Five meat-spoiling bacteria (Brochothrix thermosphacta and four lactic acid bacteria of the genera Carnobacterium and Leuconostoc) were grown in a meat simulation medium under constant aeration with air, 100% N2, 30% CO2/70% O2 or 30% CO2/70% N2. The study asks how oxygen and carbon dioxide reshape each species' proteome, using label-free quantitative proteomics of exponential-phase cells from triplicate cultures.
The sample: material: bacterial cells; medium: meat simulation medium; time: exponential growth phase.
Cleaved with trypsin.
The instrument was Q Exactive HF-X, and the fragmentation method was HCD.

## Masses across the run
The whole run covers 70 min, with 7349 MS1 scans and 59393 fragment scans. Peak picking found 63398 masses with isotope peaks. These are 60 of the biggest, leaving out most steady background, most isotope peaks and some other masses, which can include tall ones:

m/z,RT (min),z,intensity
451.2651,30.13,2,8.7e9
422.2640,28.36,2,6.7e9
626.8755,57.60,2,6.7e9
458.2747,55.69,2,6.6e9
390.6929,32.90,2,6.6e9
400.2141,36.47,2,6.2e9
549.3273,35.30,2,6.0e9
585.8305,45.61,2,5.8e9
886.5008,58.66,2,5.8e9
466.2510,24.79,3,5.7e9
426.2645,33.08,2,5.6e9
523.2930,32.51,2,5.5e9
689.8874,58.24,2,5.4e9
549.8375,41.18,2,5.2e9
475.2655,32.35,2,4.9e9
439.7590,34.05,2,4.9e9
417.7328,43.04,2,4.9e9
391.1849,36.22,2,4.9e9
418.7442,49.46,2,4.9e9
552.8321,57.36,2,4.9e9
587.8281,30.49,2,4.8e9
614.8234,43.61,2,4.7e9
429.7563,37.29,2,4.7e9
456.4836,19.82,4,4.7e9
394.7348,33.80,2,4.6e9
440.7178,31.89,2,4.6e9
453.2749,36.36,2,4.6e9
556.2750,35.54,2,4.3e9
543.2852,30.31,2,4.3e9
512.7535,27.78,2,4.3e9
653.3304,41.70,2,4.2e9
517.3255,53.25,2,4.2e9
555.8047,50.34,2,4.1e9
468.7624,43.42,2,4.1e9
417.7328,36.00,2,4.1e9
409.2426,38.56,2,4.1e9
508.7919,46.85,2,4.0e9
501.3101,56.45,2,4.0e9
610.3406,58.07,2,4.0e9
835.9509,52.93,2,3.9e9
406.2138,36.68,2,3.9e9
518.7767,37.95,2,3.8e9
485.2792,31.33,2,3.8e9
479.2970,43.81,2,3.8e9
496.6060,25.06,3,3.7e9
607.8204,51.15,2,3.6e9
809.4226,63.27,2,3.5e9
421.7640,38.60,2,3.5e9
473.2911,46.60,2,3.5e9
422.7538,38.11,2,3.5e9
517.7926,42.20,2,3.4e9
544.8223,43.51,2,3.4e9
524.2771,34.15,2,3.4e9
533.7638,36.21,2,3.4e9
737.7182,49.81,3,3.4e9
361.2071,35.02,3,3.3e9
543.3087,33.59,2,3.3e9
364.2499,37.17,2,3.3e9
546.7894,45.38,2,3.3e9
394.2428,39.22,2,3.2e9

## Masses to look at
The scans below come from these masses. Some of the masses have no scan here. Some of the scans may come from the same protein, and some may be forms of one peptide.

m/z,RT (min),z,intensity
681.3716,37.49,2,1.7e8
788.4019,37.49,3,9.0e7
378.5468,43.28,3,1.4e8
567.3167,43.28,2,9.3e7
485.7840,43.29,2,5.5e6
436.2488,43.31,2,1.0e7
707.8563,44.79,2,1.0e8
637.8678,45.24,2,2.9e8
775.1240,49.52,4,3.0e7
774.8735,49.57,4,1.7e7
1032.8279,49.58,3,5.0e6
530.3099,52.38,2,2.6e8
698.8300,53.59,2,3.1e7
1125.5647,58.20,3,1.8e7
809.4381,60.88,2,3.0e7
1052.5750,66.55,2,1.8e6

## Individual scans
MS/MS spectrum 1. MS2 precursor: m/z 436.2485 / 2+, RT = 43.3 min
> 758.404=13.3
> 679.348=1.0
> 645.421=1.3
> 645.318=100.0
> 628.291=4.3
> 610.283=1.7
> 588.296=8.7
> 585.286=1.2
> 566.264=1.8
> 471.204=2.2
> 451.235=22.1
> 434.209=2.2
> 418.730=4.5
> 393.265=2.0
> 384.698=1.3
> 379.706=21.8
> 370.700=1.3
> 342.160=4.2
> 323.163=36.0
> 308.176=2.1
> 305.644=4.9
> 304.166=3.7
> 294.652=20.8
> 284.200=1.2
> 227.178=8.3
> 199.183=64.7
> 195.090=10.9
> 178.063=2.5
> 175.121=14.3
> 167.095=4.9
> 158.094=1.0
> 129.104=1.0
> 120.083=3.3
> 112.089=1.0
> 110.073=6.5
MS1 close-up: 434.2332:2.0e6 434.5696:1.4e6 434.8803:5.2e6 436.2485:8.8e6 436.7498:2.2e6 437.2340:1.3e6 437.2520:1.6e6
Leading candidate: LIGHFER (confidence 99%)
Fragment matches:
mz,ion
645.32,y5
199.18,a2
323.16,y5²⁺
451.24,y3
379.71,y6²⁺
294.65,y4²⁺
175.12,y1
758.40,y6
195.09,GH internal
588.30,y4
227.18,b2
110.07,imm(H)
167.10,GH-CO internal
628.29,y5-NH3
342.16,GHF internal
304.17,y2
120.08,imm(F)
434.21,y3-NH3
471.20,GHFE internal
308.18,IGH internal
370.70,y6-H2O²⁺
284.20,b3
158.09,y1-NH3
112.09,imm(R-NH3)

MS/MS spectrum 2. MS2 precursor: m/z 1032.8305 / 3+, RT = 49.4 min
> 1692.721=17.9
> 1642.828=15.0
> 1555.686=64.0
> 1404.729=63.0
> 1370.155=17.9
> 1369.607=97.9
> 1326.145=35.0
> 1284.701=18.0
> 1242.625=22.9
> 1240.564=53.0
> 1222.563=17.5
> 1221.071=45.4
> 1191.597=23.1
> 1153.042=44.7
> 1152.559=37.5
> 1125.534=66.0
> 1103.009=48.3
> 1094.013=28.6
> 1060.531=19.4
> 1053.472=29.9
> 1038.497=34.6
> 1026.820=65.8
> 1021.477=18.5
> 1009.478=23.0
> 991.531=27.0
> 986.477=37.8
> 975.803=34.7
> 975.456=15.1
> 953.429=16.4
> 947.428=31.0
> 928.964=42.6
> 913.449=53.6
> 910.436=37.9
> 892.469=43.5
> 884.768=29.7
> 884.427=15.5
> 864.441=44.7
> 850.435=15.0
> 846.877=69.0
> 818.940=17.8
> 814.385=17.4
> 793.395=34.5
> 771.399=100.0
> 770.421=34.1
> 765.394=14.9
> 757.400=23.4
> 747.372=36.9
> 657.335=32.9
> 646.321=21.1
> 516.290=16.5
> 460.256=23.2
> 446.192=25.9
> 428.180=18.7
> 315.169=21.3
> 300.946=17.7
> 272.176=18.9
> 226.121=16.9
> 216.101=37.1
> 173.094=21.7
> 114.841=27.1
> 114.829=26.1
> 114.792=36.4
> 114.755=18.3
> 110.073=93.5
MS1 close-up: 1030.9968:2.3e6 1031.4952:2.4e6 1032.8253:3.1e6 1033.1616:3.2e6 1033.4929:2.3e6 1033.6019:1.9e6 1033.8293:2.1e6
Leading candidate: ATADSPIHVVAENVHWEDSGAYTGETSPR (confidence 99%)
Fragment matches:
mz,ion
771.40,b15²⁺
1369.61,y13
110.07,imm(H)
846.88,y15²⁺
1125.53,y11
1026.82,precursor-H2O³⁺
1555.69,y14
1404.73,b14
1240.56,y12
1103.01,y20²⁺
1221.07,y22²⁺
864.44,b16²⁺
892.47,b9
928.96,b17²⁺
910.44,y8
986.48,b18²⁺
1152.56,y21²⁺
216.10,SGA internal
747.37,y7
1326.15,y24²⁺
1038.50,y10
793.40,b8
1053.47,y19²⁺
1094.01,b21²⁺
991.53,b10
446.19,b5
460.26,y4
173.09,b2
646.32,y6
272.18,y2
428.18,b5-H2O
1021.48,y10-NH3
1222.56,y12-H2O
226.12,b3-H2O
953.43,y17²⁺
765.39,a8

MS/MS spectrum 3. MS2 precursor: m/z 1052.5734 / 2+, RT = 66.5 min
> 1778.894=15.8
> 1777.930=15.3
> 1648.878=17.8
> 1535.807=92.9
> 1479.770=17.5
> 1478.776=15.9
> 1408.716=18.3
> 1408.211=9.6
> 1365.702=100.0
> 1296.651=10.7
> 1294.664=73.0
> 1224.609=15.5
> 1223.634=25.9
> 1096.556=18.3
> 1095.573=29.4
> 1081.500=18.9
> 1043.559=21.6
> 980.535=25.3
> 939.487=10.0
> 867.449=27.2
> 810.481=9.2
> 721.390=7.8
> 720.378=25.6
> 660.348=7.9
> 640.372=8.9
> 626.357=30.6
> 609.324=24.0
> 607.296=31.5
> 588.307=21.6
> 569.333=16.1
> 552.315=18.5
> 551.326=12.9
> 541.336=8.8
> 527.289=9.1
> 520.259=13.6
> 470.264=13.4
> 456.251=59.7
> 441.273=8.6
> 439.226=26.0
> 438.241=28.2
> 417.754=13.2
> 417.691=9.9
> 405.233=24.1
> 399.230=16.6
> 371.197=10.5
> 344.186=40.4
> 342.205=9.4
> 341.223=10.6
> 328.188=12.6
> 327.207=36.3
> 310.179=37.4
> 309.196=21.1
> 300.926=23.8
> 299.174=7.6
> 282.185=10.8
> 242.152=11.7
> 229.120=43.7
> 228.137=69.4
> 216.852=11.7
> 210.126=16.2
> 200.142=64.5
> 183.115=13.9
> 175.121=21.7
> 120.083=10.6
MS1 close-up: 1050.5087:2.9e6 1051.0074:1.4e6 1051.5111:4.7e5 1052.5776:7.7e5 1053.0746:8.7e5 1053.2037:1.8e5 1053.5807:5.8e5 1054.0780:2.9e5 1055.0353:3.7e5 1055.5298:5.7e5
Leading candidate: QVVEIGIAAQDLFLSDMVR (confidence 99%)
Fragment matches:
mz,ion
1365.70,y12
1535.81,y14
1294.66,y11
228.14,b2
200.14,a2
456.25,b4
229.12,VE internal
310.18,b3-NH3
327.21,b3
607.30,y5
626.36,b6
1095.57,y9
438.24,b4-H2O
867.45,y7
439.23,b4-NH3
1223.63,y10
720.38,y6
980.54,y8
405.23,y3
609.32,b6-NH3
175.12,y1
1043.56,precursor-H2O²⁺
309.20,b3-H2O
552.32,b5-NH3
1648.88,y15
1479.77,y13 13C
399.23,VEIG internal
210.13,b2-H2O
569.33,b5
1478.78,y13
1777.93,y16
520.26,y4
551.33,b5-H2O
328.19,VVE internal
242.15,GIA internal
120.08,imm(F)
342.21,VEI internal
810.48,b8
441.27,VVEI internal

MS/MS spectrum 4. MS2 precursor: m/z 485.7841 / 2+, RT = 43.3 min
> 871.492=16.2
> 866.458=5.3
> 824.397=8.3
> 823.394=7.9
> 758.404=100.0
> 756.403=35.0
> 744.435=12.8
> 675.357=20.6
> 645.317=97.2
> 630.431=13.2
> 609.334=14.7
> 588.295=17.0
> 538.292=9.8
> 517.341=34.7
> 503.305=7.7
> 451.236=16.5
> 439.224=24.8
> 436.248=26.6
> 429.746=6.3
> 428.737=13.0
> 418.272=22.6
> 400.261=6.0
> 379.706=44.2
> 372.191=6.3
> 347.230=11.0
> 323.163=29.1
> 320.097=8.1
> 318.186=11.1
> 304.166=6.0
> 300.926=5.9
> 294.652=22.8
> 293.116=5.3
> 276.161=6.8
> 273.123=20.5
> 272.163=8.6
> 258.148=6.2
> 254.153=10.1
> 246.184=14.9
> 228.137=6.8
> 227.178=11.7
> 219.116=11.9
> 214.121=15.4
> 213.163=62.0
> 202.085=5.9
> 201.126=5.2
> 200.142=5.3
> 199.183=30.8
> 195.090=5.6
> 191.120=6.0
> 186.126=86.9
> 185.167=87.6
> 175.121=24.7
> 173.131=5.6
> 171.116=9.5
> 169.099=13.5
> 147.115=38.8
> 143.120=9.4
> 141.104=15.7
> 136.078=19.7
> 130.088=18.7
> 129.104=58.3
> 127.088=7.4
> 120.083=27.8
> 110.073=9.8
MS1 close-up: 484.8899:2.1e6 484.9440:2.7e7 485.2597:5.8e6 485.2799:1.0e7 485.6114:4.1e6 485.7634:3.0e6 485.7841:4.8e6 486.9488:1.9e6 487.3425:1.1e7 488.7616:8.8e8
Compared with scan 1, the neutral mass is about 99.07 Da heavier. The two peak together, so the shorter may have broken off the longer in the ion source. Recurring here: that scan's y2, y3, y4, y4²⁺, y5, y5²⁺, y6 and y6²⁺.
Leading candidate: VLIGHFER (confidence 99%)
Fragment matches:
mz,ion
758.40,y6
645.32,y5
185.17,a2
213.16,b2
379.71,y6²⁺
199.18,LI-CO internal
323.16,y5²⁺
120.08,imm(F)
436.25,y7²⁺
175.12,y1
294.65,y4²⁺
588.30,y4
451.24,y3
871.49,y7
227.18,LI internal
110.07,imm(H)
171.12,IG internal
143.12,IG-CO internal
304.17,y2
195.09,GH internal

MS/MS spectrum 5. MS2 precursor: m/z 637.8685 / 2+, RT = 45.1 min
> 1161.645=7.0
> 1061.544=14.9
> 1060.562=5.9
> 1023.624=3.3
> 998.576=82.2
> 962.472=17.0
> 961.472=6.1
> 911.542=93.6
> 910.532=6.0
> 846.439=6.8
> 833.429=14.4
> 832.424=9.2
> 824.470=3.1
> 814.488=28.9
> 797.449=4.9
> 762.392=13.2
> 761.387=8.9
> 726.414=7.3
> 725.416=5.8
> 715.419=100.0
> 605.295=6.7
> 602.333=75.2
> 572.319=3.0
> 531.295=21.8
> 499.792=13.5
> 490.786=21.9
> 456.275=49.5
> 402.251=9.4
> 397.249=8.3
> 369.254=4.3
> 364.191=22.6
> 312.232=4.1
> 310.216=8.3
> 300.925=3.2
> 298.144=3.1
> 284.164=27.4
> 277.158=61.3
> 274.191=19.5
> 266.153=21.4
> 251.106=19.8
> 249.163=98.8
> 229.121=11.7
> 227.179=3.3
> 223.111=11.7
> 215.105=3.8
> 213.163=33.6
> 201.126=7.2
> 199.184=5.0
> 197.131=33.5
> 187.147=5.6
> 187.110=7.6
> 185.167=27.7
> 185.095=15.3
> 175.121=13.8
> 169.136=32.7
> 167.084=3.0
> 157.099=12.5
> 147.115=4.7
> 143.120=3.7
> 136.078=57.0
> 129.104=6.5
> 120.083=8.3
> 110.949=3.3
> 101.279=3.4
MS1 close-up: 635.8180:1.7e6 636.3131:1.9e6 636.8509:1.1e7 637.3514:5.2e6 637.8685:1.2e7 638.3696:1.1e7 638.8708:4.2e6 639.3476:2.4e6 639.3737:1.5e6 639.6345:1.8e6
Leading candidate: LYSPVIAEQVR (confidence 99%)
Fragment matches:
mz,ion
715.42,y6
249.16,a2
911.54,y8
998.58,y9
602.33,y5
277.16,b2
136.08,imm(Y)
456.28,y8²⁺
197.13,PV internal
169.14,PV-CO internal
814.49,y7
284.16,SPV internal
364.19,b3
490.79,y9-H2O²⁺
531.30,y4
266.15,SPV-H2O internal
251.11,YS internal
274.19,y2
185.10,SP internal
175.12,y1
499.79,y9²⁺
157.10,SP-CO internal
223.11,YS-CO internal
402.25,y3
310.22,PVI internal
397.25,SPVI internal
1161.65,y10
572.32,y10-H2O²⁺
167.08,SP-H2O internal
Apparently also in the isolation window: VLVEAGVSEDVR (2+, m/z 636.85): b2 213.16, b3 312.23, y5 605.30, y7 761.39, y8 832.42, y9 961.47

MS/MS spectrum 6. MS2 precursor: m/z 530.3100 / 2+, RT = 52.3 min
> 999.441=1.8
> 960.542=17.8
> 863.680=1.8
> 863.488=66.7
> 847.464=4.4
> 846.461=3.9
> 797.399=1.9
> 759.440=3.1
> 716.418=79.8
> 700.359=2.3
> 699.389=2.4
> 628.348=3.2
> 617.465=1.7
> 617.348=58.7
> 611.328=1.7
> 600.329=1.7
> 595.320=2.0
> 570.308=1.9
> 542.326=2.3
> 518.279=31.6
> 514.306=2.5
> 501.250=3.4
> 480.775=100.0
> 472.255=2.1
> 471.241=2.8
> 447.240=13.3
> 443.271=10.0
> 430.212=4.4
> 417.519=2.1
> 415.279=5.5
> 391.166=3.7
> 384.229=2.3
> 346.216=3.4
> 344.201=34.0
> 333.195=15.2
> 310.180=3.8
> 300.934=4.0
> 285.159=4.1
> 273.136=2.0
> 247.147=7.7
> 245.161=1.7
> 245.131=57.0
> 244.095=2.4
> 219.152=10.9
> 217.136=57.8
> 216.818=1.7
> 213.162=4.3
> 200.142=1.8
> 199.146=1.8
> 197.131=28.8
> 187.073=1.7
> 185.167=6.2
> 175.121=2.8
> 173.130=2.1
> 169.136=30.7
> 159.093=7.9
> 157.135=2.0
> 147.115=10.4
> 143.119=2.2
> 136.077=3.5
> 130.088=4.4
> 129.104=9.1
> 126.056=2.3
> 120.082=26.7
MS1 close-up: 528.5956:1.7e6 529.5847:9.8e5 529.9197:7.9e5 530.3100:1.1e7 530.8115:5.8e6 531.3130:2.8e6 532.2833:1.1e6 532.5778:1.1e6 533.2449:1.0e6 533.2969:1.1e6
Leading candidate: VPFVVANWK (confidence 99%)
Fragment matches:
mz,ion
480.78,y8²⁺
716.42,y6
863.49,y7
617.35,y5
217.14,PF-CO internal
245.13,PF internal
344.20,b3
518.28,y4
169.14,a2
197.13,b2
120.08,imm(F)
960.54,y8
333.20,y2
447.24,y3
219.15,FV-CO internal
147.12,y1
443.27,b4
129.10,y1-H2O
159.09,imm(W)
247.15,FV internal
430.21,y3-NH3
130.09,y1-NH3
285.16,VAN internal
846.46,y7-NH3
501.25,y4-NH3
346.22,FVV internal
471.24,VANW internal
514.31,PFVVA internal
699.39,y6-NH3
384.23,VVAN internal
199.15,VV internal

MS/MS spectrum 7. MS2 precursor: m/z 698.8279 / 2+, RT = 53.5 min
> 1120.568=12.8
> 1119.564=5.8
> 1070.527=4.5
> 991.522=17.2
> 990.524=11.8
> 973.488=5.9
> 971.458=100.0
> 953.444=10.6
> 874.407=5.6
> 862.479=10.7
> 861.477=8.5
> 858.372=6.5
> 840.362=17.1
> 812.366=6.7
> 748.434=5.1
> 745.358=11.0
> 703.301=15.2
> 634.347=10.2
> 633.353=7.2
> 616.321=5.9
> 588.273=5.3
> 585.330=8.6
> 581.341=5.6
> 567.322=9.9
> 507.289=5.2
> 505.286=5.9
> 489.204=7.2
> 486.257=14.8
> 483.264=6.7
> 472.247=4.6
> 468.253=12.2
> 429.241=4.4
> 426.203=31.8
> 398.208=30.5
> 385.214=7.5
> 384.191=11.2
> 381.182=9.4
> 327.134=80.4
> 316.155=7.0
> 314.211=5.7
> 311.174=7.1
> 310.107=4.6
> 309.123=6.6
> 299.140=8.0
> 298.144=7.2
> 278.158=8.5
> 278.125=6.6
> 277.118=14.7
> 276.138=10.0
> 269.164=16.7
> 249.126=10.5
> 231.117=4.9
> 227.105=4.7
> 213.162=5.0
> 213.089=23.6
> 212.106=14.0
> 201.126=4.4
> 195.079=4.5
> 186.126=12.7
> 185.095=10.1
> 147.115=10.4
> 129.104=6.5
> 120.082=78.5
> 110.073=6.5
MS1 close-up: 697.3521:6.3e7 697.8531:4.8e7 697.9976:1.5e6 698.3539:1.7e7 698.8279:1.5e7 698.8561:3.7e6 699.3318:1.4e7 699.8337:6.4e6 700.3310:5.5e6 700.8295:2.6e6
Leading candidate: DPNVPEFDVDHI (confidence 90%)
Fragment matches:
mz,ion
971.46,y8
327.13,b3
120.08,imm(F)
426.20,b4
398.21,a4
213.09,b2
269.16,y2
703.30,PEFDVD internal
212.11,PN internal
384.19,y3
745.36,y6
953.44,y8-H2O
185.10,a2
299.14,a3
489.20,PEFD internal
311.17,PNV internal
483.26,y4
309.12,b3-H2O
110.07,imm(H)
874.41,y7
588.27,PEFDV internal
227.11,PE internal
310.11,b3-NH3
195.08,b2-H2O
1070.53,y9

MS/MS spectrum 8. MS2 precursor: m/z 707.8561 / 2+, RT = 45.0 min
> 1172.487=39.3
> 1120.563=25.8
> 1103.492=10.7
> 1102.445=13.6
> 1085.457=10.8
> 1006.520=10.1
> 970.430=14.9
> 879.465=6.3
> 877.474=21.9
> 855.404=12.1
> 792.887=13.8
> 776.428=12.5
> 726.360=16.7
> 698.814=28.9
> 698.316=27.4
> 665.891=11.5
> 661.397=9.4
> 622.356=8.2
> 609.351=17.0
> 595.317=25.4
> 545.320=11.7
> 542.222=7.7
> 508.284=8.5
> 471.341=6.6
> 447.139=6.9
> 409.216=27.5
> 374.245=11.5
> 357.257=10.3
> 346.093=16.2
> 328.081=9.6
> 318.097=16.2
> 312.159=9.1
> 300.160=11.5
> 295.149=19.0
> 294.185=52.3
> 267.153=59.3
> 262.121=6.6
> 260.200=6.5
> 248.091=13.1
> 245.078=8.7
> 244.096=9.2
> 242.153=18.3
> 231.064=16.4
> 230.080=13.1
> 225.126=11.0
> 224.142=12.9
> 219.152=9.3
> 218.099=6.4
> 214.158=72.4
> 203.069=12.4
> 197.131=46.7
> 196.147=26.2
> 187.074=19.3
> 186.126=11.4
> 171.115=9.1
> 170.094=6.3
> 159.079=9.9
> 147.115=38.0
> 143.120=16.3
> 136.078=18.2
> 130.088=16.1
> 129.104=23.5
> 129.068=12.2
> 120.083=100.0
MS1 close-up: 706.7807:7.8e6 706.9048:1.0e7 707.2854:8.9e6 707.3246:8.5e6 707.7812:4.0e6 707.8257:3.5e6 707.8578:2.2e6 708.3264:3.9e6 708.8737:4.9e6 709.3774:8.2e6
Leading candidate: FFNETDSTVNLK (confidence 99%)
Fragment matches:
mz,ion
120.08,imm(F)
267.15,a2
147.12,y1
1120.56,y10
129.10,y1-H2O
877.47,y8
295.15,b2
130.09,y1-NH3
776.43,y7
374.25,y3
1006.52,y9
661.40,y6
260.20,y2
Apparently also in the isolation window: QISDDEMSVDFK (2+, m/z 707.32): b2 242.15, y2 294.19, y3 409.22, y4 508.28, y5 595.32, y6 726.36, y7 855.40, y8 970.43, y9 1085.46, y10 1172.49

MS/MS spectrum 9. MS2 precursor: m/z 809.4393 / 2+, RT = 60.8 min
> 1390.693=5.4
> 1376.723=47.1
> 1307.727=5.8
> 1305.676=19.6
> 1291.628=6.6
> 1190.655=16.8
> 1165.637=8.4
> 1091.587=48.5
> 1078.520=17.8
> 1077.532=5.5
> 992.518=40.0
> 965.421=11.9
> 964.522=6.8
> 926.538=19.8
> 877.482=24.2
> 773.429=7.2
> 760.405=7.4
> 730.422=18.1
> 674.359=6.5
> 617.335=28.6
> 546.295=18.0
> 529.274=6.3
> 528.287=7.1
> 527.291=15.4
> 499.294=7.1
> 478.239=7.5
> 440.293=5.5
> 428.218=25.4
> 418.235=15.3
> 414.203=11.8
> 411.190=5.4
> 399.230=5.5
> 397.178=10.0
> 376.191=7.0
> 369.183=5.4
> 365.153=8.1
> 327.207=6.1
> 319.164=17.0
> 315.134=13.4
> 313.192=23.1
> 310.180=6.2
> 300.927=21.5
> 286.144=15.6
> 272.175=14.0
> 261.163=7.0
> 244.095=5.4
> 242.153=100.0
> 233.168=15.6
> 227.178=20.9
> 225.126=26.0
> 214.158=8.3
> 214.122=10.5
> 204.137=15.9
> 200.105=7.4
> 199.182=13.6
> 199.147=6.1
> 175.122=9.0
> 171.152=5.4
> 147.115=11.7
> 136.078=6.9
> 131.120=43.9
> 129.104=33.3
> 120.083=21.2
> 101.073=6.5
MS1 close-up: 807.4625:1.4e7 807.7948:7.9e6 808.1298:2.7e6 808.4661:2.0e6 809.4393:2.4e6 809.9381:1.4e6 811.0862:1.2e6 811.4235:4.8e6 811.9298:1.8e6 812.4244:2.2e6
Leading candidate: LQADVVDFLAQVN[Deamidated]GK (confidence 99%)
Fragment matches:
mz,ion
242.15,b2
1091.59,y10
1376.72,y13
992.52,y9
129.10,y1-H2O
617.34,y6
225.13,b2-NH3
428.22,b4
877.48,y8
313.19,b3
120.08,imm(F)
1305.68,y12
730.42,y7
546.30,y5
319.16,y3
1190.66,y11
204.14,y2
233.17,FL-CO internal
286.14,ADV internal
527.29,b5
418.24,y4
315.13,QAD internal
414.20,QADV internal
147.12,y1
214.16,a2
200.11,QA internal
499.29,a5
376.19,DFL internal
261.16,FL internal
101.07,imm(Q)
529.27,y5-NH3
199.15,VV internal
171.15,VV-CO internal
411.19,b4-NH3

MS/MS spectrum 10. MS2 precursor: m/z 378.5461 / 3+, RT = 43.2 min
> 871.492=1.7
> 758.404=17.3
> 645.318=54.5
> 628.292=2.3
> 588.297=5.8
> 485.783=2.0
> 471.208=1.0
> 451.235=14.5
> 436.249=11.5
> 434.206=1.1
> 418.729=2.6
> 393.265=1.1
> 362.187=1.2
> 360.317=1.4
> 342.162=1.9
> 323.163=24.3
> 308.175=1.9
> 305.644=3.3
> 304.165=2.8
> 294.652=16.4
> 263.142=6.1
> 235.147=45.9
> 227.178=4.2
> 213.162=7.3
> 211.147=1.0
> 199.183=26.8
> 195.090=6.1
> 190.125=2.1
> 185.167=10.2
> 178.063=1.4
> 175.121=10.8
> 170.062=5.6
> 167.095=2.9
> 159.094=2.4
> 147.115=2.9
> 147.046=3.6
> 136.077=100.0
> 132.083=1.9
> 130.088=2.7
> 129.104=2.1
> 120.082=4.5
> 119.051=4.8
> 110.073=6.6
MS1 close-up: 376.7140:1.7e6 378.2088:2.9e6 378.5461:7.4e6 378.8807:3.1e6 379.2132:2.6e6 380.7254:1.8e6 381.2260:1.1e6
Against scan 4, this peptide measures about 163.06 Da heavier. The two peak together, so the shorter may have broken off the longer in the ion source. Shared peaks include scan 4's y3, y4, y4²⁺, y5, y5²⁺, y6, y7 and y7²⁺.
Leading candidate: YVLIGHFER (confidence 99%)
Fragment matches:
mz,ion
136.08,imm(Y)
645.32,y5
235.15,a2
199.18,LI-CO internal
323.16,y5²⁺
758.40,y6
294.65,y4²⁺
451.24,y3
436.25,y7²⁺
175.12,y1
185.17,VL-CO internal
213.16,VL internal
110.07,imm(H)
195.09,GH internal
263.14,b2
588.30,y4
120.08,imm(F)
227.18,LI internal
167.10,GH-CO internal
304.17,y2
628.29,y5-NH3
485.78,y8²⁺
308.18,IGH internal
342.16,GHF internal
871.49,y7
434.21,y3-NH3
471.21,GHFE internal

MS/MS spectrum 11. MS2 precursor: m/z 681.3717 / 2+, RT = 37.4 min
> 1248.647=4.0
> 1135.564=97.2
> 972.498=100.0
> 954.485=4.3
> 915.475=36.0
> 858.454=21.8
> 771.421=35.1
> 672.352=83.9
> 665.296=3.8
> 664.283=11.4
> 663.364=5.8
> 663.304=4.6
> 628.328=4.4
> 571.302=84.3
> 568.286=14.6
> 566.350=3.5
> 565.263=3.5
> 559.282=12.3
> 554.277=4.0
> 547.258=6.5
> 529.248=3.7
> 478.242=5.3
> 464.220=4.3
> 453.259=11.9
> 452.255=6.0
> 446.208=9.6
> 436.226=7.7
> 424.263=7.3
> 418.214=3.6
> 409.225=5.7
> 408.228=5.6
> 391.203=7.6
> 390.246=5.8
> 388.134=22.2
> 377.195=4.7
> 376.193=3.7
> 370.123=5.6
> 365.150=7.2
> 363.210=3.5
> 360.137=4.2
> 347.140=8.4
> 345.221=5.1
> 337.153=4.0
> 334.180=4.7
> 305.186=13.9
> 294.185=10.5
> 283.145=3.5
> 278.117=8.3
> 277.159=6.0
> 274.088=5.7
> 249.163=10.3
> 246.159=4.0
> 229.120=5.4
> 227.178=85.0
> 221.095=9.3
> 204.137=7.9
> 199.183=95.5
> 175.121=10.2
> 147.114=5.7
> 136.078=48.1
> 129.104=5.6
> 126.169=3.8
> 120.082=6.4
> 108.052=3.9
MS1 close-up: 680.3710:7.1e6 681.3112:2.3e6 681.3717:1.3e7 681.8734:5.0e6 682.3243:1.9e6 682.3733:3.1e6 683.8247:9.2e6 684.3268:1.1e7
Leading candidate: ILYGGSVTPNNAR (confidence 99%)
Fragment matches:
mz,ion
972.50,y10
1135.56,y11
199.18,a2
227.18,b2
571.30,y5
672.35,y6
136.08,imm(Y)
915.48,y9
771.42,y7
858.45,y8
568.29,y11²⁺
559.28,y11-H2O²⁺
249.16,LY-CO internal
175.12,y1
221.10,YG internal
278.12,YGG internal
391.20,LYGG internal
365.15,YGGS internal
277.16,LY internal
390.25,b3
478.24,y10-NH3²⁺
334.18,LYG internal
954.49,y10-H2O
554.28,y5-NH3
1248.65,y12
246.16,y2

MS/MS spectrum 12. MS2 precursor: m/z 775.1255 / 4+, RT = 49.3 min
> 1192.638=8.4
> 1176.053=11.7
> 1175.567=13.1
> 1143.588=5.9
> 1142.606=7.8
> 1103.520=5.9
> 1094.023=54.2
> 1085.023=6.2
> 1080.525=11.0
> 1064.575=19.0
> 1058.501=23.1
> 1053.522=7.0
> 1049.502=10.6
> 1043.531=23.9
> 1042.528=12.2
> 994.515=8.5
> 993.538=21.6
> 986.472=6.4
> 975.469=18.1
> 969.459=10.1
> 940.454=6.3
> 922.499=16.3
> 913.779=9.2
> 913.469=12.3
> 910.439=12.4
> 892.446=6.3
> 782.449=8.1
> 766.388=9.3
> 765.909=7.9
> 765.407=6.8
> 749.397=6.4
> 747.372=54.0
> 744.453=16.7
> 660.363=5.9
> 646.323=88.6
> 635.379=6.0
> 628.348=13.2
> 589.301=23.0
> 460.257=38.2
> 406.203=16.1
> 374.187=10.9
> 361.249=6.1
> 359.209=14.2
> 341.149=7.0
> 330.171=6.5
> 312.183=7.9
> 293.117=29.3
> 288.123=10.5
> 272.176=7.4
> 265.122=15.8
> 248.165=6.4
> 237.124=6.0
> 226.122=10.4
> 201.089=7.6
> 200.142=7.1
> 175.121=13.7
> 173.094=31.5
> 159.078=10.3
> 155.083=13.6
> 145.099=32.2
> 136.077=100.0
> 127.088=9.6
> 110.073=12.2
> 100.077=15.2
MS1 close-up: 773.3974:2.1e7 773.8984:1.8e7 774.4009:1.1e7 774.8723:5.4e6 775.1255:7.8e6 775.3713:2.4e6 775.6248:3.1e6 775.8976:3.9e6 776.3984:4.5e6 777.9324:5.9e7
Leading candidate: ATADSPIHVVAENVHWEDSGAYTGETSPR via the M+1 peak (confidence 90%)
Fragment matches:
mz,ion
136.08,imm(Y)
646.32,y6
1094.02,b21²⁺
747.37,y7
460.26,y4
145.10,a2
173.09,b2
1058.50,b20²⁺
589.30,y5
975.47,y27³⁺
265.12,YT internal
359.21,y3
175.12,y1
155.08,b2-H2O
910.44,y8
110.07,imm(H)
374.19,y7²⁺
1049.50,b20-H2O²⁺
288.12,TAD internal
226.12,b3-H2O
159.08,TG internal
201.09,AE internal
272.18,y2
341.15,b4-H2O
986.47,b18²⁺
1085.02,b21-H2O²⁺
237.12,YT-CO internal

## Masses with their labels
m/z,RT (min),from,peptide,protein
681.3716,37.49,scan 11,ILYGGSVTPNNAR,tpiA
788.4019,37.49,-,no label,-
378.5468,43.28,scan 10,YVLIGHFER,tpiA
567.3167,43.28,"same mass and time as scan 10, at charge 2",YVLIGHFER,tpiA
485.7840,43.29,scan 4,VLIGHFER,tpiA
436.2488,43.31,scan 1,LIGHFER,tpiA
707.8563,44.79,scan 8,FFNETDSTVNLK,tpiA
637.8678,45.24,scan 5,LYSPVIAEQVR,tpiA
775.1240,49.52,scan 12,ATADSPIHVVAENVHWEDSGAYTGETSPR via the M+1 peak,tpiA
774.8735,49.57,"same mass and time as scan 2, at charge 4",ATADSPIHVVAENVHWEDSGAYTGETSPR,tpiA
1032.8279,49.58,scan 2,ATADSPIHVVAENVHWEDSGAYTGETSPR,tpiA
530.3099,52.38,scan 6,VPFVVANWK,tpiA
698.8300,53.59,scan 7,DPNVPEFDVDHI,tpiA
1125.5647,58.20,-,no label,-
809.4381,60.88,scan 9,LQADVVDFLAQVN[Deamidated]GK,tpiA
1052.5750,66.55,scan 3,QVVEIGIAAQDLFLSDMVR,tpiA

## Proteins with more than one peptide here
- Scans 1, 2, 3, 4, 5, 6, 7, 8, 9, 10, 11 and 12: 11 peptides of Triosephosphate isomerase (tpiA, A0A9Q3SX70). These scans cover residues 10-18, 22-36, 41-88, 97-105, 108-119, 204-227 and 259-270 of its 270 residues.